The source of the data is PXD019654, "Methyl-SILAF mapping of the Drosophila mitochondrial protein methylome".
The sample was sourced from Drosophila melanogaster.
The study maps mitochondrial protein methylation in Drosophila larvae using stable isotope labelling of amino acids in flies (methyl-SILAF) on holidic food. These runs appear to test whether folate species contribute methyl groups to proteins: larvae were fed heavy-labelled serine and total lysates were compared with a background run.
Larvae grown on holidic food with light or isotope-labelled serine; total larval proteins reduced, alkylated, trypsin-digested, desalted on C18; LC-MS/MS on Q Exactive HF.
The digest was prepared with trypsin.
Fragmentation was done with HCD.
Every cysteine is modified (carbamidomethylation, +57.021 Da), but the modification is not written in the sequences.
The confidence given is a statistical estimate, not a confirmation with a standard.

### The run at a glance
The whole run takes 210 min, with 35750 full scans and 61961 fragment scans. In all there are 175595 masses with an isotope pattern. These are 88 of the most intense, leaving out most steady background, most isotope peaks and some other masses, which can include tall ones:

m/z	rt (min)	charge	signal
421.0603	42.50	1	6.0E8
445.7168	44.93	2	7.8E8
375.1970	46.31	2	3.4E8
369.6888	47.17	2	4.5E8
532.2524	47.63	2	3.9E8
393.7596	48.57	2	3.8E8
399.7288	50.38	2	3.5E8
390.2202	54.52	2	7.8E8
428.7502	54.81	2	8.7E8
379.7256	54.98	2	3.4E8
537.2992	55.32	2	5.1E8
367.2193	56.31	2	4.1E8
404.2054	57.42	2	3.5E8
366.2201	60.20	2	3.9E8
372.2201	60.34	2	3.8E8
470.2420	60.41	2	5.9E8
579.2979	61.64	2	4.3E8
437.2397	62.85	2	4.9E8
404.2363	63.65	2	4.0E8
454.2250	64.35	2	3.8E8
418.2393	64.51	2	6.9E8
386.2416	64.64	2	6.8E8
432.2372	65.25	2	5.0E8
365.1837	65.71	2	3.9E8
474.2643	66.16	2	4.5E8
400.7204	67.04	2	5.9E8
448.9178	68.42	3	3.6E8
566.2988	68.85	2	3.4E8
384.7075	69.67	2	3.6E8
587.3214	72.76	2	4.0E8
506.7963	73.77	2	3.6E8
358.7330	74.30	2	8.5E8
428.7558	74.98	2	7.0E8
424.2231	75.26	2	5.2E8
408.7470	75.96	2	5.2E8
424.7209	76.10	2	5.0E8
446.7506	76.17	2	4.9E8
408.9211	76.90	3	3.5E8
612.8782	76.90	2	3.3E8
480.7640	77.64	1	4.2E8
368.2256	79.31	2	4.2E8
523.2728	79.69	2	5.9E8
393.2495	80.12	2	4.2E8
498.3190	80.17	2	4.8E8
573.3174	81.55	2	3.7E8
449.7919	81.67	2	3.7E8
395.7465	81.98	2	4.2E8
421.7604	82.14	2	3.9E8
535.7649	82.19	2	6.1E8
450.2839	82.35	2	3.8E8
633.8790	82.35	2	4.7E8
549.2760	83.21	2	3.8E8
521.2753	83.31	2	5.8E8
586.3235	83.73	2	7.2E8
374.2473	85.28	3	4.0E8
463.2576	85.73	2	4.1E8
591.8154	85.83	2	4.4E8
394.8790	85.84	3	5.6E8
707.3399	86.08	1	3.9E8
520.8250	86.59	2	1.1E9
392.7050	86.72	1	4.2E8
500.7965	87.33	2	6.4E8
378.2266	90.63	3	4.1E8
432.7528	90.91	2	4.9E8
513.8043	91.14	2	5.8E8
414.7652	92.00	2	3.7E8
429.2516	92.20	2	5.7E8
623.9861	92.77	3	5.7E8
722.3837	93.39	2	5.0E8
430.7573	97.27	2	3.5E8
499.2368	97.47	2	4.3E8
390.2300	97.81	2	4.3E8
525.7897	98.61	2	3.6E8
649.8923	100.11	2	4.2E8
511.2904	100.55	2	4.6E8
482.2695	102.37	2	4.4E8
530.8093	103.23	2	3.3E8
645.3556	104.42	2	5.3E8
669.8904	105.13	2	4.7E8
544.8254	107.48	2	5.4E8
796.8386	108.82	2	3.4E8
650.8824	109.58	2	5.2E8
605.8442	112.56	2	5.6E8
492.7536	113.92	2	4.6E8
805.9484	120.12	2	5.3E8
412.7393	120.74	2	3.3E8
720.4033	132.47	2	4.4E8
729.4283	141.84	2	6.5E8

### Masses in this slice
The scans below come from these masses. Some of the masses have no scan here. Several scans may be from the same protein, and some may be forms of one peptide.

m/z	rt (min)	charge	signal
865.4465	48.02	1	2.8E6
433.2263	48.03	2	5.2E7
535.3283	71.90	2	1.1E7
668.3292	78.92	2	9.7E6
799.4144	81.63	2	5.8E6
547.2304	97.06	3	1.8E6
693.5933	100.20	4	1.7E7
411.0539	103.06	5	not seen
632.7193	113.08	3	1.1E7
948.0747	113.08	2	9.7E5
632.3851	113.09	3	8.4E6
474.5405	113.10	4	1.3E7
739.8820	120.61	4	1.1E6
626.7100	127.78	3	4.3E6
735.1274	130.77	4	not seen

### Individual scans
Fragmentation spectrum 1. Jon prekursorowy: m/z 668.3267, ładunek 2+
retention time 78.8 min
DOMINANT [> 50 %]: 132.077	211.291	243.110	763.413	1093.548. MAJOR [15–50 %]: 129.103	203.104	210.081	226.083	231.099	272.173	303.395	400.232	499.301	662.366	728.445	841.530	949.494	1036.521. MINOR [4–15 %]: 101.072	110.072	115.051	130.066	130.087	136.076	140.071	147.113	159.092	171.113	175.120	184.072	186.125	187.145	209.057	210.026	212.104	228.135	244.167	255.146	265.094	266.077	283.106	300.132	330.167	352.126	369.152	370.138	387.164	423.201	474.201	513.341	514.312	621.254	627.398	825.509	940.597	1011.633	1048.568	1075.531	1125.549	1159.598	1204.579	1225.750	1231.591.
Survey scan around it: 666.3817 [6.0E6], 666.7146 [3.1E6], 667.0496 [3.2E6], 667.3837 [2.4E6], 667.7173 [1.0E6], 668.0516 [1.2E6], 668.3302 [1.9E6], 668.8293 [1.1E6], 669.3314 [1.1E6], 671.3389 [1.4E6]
Peak assignments: 175.120 [y1], 272.173 [y2], 400.232 [y3], 499.301 [y4], 662.366 [y5], 763.413 [y6], 949.494 [y7], 1036.521 [y8], 1093.548 [y9], 243.110 [b2], 300.132 [b3], 387.164 [b4], 255.146 [y2-NH3], 1075.531 [y9-H2O], 1204.579 [y10-NH3], 226.083 [b2-NH3], 283.106 [b3-NH3], 369.152 [b4-H2O], 370.138 [b4-NH3], 228.135 [int VQ], 101.072 [immonium Q], 136.076 [immonium Y], 159.092 [immonium W]
Top candidate: NQGSWTYVQPR
How sure: 99%
Other candidates: none
Protein: 2-oxoglutarate dehydrogenase, mitochondrial (Ogdh1, A8JNU6)

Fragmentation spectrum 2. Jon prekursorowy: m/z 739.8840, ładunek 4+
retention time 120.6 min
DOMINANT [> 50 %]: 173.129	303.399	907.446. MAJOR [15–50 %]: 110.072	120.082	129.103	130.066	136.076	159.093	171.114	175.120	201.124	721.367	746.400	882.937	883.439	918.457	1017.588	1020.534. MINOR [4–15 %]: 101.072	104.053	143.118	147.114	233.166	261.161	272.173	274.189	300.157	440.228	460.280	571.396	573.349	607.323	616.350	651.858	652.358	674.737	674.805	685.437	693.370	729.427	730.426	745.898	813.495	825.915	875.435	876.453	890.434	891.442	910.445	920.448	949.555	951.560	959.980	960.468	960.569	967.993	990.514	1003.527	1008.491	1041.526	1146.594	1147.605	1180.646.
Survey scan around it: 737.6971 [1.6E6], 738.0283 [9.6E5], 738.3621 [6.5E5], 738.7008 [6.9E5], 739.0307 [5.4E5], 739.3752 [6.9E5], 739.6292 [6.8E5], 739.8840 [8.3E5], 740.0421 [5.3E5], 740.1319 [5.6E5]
Peak assignments: 175.120 [y1], 651.858 [y10(2+)], 745.898 [y12(2+)], 825.915 [y13(2+)], 882.937 [y14(2+)], 918.457 [y15(2+)], 967.993 [y16(2+)], 607.323 [b5], 721.367 [b6], 907.446 [b7], 1020.534 [b8], 875.435 [b15(2+)], 101.072 [a1], 693.370 [a6], 110.072 [immonium H], 136.076 [immonium Y], 159.093 [immonium W], 652.358 [y10(2+) 13C], 746.400 [y12(2+) 13C], 883.439 [y14(2+) 13C]
Top candidate: QLHDINWIVANCSTPANYYHILRR via the M+2 peak
How sure: 90%
Other candidates: none
Protein: 2-oxoglutarate dehydrogenase, mitochondrial (Ogdh1, A8JNU6)

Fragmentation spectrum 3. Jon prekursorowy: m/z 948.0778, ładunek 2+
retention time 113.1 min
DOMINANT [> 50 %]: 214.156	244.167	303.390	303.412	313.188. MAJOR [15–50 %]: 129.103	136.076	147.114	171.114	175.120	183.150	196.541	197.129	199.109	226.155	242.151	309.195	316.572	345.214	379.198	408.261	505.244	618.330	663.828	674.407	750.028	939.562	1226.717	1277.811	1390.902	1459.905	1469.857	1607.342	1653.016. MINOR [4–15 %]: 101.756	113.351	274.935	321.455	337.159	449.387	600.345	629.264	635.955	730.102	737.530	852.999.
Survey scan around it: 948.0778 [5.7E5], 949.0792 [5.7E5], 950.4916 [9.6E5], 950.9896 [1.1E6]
Peak assignments: 147.114 [y1], 244.167 [y2], 345.214 [y3], 505.244 [y4], 618.330 [y5], 1469.857 [y12], 242.151 [b2], 313.188 [b3], 1277.811 [b11], 1390.902 [b12], 129.103 [y1-H2O], 226.155 [y2-H2O], 408.261 [b4-H2O], 214.156 [a2], 939.562 [p-NH3(2+)]
Top candidate: QIALPFRKPLILCTPK
How sure: 99%
Other candidates: none
Protein: 2-oxoglutarate dehydrogenase, mitochondrial (Ogdh1, A8JNU6)

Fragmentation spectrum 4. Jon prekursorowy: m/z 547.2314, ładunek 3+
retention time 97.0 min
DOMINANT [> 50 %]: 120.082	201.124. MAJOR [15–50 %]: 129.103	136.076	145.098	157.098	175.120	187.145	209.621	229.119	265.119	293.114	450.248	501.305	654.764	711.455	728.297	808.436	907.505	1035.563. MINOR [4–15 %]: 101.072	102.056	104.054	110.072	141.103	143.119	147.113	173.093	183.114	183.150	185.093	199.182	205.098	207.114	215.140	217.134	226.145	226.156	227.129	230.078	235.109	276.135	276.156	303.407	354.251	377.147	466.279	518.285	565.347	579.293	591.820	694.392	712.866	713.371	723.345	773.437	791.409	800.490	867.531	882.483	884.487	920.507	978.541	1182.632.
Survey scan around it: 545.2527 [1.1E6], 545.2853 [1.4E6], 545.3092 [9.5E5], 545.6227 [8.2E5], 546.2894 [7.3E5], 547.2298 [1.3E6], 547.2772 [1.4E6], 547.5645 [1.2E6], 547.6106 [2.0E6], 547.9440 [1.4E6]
Peak assignments: 175.120 [y1], 450.248 [y3], 579.293 [y4], 723.345 [y6], 654.764 [y11(2+)], 728.297 [y12(2+)], 185.093 [b2], 157.098 [a2], 101.072 [immonium Q], 102.056 [immonium E], 104.054 [immonium M], 120.082 [immonium F]
Top candidate: SPFSEMSEGSEFQR + a sodium ion in place of a proton (+21.982 Da) (site open)
How sure: 40%
Other candidates: none
Protein: 2-oxoglutarate dehydrogenase, mitochondrial (Ogdh1, A8JNU6), if the peptide is right

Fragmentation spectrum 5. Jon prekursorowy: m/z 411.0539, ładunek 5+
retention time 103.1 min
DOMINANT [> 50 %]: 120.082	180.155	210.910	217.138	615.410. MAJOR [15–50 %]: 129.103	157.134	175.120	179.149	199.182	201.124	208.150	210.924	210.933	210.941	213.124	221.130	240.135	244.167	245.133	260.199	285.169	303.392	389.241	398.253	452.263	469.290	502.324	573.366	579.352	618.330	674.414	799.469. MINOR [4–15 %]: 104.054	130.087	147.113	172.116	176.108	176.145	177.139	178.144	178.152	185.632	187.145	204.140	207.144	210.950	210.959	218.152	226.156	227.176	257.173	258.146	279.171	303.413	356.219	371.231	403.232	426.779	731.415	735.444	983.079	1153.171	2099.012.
Relative to scan 3, the neutral mass is about 156.09 Da heavier. Shared peaks include that scan's y1, y2 and y5. Shifted by that mass: scan 3's b2 to 398.253 (b3 here), b3 to 469.290 (b4 here).
Peak assignments: 147.113 [y1], 244.167 [y2], 618.330 [y5], 731.415 [y6], 735.444 [y12(2+)], 285.169 [b2], 398.253 [b3], 469.290 [b4], 129.103 [y1-H2O], 130.087 [y1-NH3], 226.156 [y2-H2O], 452.263 [b4-NH3], 257.173 [a2], 120.082 [immonium F]
Top candidate: RQIALPFRKPLILCTPK
How sure: 99%
Other candidates: none
Protein: 2-oxoglutarate dehydrogenase, mitochondrial (Ogdh1, A8JNU6)

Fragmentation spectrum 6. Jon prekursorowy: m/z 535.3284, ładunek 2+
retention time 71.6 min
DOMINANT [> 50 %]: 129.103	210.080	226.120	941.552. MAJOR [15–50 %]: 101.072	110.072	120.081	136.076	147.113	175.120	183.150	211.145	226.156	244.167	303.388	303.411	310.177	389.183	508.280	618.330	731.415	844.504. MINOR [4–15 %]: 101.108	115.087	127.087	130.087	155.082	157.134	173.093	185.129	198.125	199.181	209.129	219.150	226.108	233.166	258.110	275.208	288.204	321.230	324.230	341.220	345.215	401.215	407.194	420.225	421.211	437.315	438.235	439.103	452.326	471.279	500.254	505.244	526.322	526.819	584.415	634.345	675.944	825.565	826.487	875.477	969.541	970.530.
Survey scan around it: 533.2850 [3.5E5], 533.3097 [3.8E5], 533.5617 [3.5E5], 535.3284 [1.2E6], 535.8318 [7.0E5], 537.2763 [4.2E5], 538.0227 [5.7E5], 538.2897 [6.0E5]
Against scan 3, the neutral mass is about 825.50 Da lighter. Recurring here: that scan's y1, y2, y3, y4 and y5.
Peak assignments: 147.113 [y1], 244.167 [y2], 345.215 [y3], 505.244 [y4], 618.330 [y5], 731.415 [y6], 844.504 [y7], 941.552 [y8], 471.279 [y8(2+)], 226.156 [b2], 452.326 [b4], 826.487 [b7], 129.103 [y1-H2O], 130.087 [y1-NH3], 209.129 [b2-NH3], 321.230 [b3-H2O], 101.108 [a1], 526.322 [p-H2O(2+)], 526.819 [p-NH3(2+)], 324.230 [int PLI], 437.315 [int PLIL]
Top candidate: KPLILCTPK
How sure: 99%
Other candidates: none
Protein: 2-oxoglutarate dehydrogenase, mitochondrial (Ogdh1, A8JNU6)

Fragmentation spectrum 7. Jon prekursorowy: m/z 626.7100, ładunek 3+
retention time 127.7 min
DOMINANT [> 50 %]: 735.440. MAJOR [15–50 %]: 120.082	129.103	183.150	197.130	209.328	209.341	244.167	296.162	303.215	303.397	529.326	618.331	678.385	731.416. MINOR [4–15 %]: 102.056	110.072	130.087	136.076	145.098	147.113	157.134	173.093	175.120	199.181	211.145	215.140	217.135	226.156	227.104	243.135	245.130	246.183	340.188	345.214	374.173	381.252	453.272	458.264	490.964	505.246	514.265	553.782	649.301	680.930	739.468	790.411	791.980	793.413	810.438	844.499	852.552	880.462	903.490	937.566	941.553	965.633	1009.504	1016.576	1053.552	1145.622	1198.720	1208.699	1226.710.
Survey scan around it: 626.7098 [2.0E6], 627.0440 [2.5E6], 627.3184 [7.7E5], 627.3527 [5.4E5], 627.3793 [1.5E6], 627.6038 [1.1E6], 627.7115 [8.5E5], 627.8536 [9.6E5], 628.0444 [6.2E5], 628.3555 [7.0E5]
Against scan 3, this peptide measures about 17.03 Da lighter. The peaks in common include scan 3's y1, y2, y3, y4 and y5. Moved by the same mass: scan 3's b3 to 296.162.
Peak assignments: 147.113 [y1], 244.167 [y2], 345.214 [y3], 505.246 [y4], 618.331 [y5], 731.416 [y6], 844.499 [y7], 941.553 [y8], 735.440 [y12(2+)], 791.980 [y13(2+)], 296.162 [b3], 937.566 [b8], 129.103 [y1-H2O], 130.087 [y1-NH3], 226.156 [y2-H2O], 197.130 [a2], 183.150 [int LP-CO], 211.145 [int LP], 217.135 [int PF-CO], 245.130 [int PF], 529.326 [int PFRK], 739.468 [int PFRKPL], 120.082 [immonium F]
Top candidate: [-17.0265]-QIALPFRKPLILCTPK
How sure: 99%
Other candidates: none
Protein: 2-oxoglutarate dehydrogenase, mitochondrial (Ogdh1, A8JNU6)

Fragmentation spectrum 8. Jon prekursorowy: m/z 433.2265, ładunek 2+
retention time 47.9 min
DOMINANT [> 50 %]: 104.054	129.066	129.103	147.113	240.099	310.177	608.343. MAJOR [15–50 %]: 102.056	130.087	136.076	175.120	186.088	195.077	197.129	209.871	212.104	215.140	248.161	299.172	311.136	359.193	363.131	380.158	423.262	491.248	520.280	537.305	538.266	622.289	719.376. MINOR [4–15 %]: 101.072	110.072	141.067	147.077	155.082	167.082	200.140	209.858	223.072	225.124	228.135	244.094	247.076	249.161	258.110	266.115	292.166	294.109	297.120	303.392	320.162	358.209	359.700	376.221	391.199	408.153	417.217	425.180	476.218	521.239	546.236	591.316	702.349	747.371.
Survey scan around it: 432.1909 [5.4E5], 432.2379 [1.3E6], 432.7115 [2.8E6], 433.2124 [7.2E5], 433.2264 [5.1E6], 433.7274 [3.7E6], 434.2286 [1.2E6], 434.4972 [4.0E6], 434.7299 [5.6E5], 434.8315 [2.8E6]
Peak assignments: 147.113 [y1], 310.177 [y2], 423.262 [y3], 537.305 [y4], 608.343 [y5], 258.110 [b2], 129.103 [y1-H2O], 130.087 [y1-NH3], 292.166 [y2-H2O], 520.280 [y4-NH3], 591.316 [y5-NH3], 719.376 [y6-NH3], 240.099 [b2-H2O], 311.136 [b3-H2O], 425.180 [b4-H2O], 538.266 [b5-H2O], 102.056 [a1], 186.088 [int AN], 200.140 [int NL-CO], 228.135 [int NL], 299.172 [int ANL], 391.199 [int NLY], 101.072 [immonium Q], 136.076 [immonium Y]
Top candidate: EQANLYK
How sure: 99%
Other candidates: none
Protein: 2-oxoglutarate dehydrogenase, mitochondrial (Ogdh1, A8JNU6)

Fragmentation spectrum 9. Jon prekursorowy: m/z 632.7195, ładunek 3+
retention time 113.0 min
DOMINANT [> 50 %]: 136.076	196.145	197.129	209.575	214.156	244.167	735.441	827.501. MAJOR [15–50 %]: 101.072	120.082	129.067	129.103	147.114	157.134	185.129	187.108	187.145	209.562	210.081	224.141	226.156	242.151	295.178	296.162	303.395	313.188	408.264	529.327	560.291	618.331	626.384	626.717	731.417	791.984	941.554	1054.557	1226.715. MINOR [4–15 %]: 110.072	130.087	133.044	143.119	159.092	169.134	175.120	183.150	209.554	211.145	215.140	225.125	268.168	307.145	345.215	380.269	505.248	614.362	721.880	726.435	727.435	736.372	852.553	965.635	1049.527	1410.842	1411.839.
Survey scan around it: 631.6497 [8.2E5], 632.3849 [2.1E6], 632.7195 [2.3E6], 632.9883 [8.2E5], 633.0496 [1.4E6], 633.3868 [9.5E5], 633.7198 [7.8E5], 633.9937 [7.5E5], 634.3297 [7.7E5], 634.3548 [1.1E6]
Peak assignments: 147.114 [y1], 244.167 [y2], 345.215 [y3], 505.248 [y4], 618.331 [y5], 731.417 [y6], 941.554 [y8], 735.441 [y12(2+)], 791.984 [y13(2+)], 827.501 [y14(2+)], 242.151 [b2], 313.188 [b3], 129.103 [y1-H2O], 130.087 [y1-NH3], 226.156 [y2-H2O], 726.435 [y12-H2O(2+)], 224.141 [b2-H2O], 225.125 [b2-NH3], 295.178 [b3-H2O], 296.162 [b3-NH3], 408.264 [b4-H2O], 101.072 [a1], 214.156 [a2], 626.384 [p-H2O(3+)], 157.134 [int IA-CO], 183.150 [int LP-CO], 185.129 [int IA], 211.145 [int LP], 529.327 [int PFRK], 120.082 [immonium F], 133.044 [immonium C(cam)], 626.717 [p-H2O(3+) 13C]
Top candidate: QIALPFRKPLILCTPK via the M+1 peak
How sure: 99%
Other candidates: none
Protein: 2-oxoglutarate dehydrogenase, mitochondrial (Ogdh1, A8JNU6)

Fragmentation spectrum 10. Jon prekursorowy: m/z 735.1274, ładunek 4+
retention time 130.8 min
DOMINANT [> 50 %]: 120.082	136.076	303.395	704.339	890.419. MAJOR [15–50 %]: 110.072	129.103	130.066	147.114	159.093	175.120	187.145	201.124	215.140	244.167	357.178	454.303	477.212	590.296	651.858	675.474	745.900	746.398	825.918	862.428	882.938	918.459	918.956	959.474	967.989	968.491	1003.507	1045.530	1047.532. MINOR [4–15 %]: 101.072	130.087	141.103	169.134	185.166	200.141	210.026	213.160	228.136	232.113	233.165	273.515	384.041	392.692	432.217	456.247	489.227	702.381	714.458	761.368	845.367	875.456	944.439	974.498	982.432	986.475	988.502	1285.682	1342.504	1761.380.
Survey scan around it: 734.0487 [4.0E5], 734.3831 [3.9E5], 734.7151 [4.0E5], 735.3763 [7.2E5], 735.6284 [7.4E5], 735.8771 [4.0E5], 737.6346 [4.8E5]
Peak assignments: 175.120 [y1], 651.858 [y10(2+)], 702.381 [y11(2+)], 745.900 [y12(2+)], 825.918 [y13(2+)], 882.938 [y14(2+)], 918.459 [y15(2+)], 967.989 [y16(2+)], 477.212 [b4], 590.296 [b5], 704.339 [b6], 890.419 [b7], 1003.507 [b8], 1285.682 [y10-NH3], 959.474 [y16-NH3(2+)], 986.475 [b8-NH3], 862.428 [a7], 185.166 [int IV-CO], 200.141 [int IN-CO], 213.160 [int IV], 228.136 [int IN], 357.178 [int STPA], 101.072 [immonium Q], 110.072 [immonium H], 136.076 [immonium Y], 159.093 [immonium W], 746.398 [y12(2+) 13C], 918.956 [y15(2+) 13C], 968.491 [y16(2+) 13C]
Top candidate: [-17.0265]-QLHDINWIVANCSTPANYYHILRR
How sure: 90%
Other candidates: none
Protein: 2-oxoglutarate dehydrogenase, mitochondrial (Ogdh1, A8JNU6)

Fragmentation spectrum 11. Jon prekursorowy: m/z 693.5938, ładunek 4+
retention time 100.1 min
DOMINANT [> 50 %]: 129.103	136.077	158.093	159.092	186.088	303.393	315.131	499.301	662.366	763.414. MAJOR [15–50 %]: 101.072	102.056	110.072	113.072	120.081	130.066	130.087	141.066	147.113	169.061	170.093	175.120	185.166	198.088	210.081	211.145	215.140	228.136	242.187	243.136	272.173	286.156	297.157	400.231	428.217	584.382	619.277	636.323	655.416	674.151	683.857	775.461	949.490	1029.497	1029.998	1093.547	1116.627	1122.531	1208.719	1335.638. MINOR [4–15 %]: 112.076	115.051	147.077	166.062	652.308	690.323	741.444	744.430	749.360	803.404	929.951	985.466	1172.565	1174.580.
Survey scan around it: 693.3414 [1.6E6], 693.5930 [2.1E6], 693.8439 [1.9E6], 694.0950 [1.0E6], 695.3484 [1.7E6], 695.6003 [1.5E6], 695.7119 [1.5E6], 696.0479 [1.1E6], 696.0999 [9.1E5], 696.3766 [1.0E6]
Peak assignments: 175.120 [y1], 272.173 [y2], 400.231 [y3], 499.301 [y4], 662.366 [y5], 763.414 [y6], 949.490 [y7], 1093.547 [y9], 1335.638 [y11], 929.951 [y15(2+)], 1029.497 [y17(2+)], 1122.531 [y18(2+)], 186.088 [b2], 315.131 [b3], 428.217 [b4], 985.466 [y16-NH3(2+)], 169.061 [b2-NH3], 158.093 [a2], 215.140 [int EL-CO], 228.136 [int VQ], 243.136 [int EL], 286.156 [int VW], 101.072 [immonium Q], 102.056 [immonium E], 110.072 [immonium H], 136.077 [immonium Y], 159.092 [immonium W], 1029.998 [y17(2+) 13C]
Top candidate: NAELVWAQEEHKNQGSWTYVQPR via the M+1 peak
How sure: 99%
Other candidates: none
Protein: 2-oxoglutarate dehydrogenase, mitochondrial (Ogdh1, A8JNU6)

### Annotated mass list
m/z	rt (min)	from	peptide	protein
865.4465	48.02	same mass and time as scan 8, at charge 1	EQANLYK	Ogdh1
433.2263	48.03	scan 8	EQANLYK	Ogdh1
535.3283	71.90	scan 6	KPLILCTPK	Ogdh1
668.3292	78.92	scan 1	NQGSWTYVQPR	Ogdh1
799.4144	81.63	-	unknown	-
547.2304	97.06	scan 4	SPFSEMSEGSEFQR with a sodium ion in place of a proton (+21.982 Da) (unlocalised) (only a guess)	Ogdh1, if the peptide is right
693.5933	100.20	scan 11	NAELVWAQEEHKNQGSWTYVQPR via the M+1 peak	Ogdh1
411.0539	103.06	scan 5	RQIALPFRKPLILCTPK	Ogdh1
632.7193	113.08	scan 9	QIALPFRKPLILCTPK via the M+1 peak	Ogdh1
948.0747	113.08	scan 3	QIALPFRKPLILCTPK	Ogdh1
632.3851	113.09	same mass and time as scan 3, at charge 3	QIALPFRKPLILCTPK	Ogdh1
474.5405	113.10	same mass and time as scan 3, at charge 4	QIALPFRKPLILCTPK	Ogdh1
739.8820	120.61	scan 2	QLHDINWIVANCSTPANYYHILRR via the M+2 peak	Ogdh1
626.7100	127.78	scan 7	[-17.0265]-QIALPFRKPLILCTPK	Ogdh1
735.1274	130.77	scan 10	[-17.0265]-QLHDINWIVANCSTPANYYHILRR	Ogdh1

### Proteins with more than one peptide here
- Scans 1, 2, 3, 5, 6, 7, 8, 9, 10 and 11: 7 peptides of 2-oxoglutarate dehydrogenase, mitochondrial (Ogdh1, A8JNU6). These scans cover residues 813-852 and 935-964 of its 1105 residues. Scan 4 may belong here too.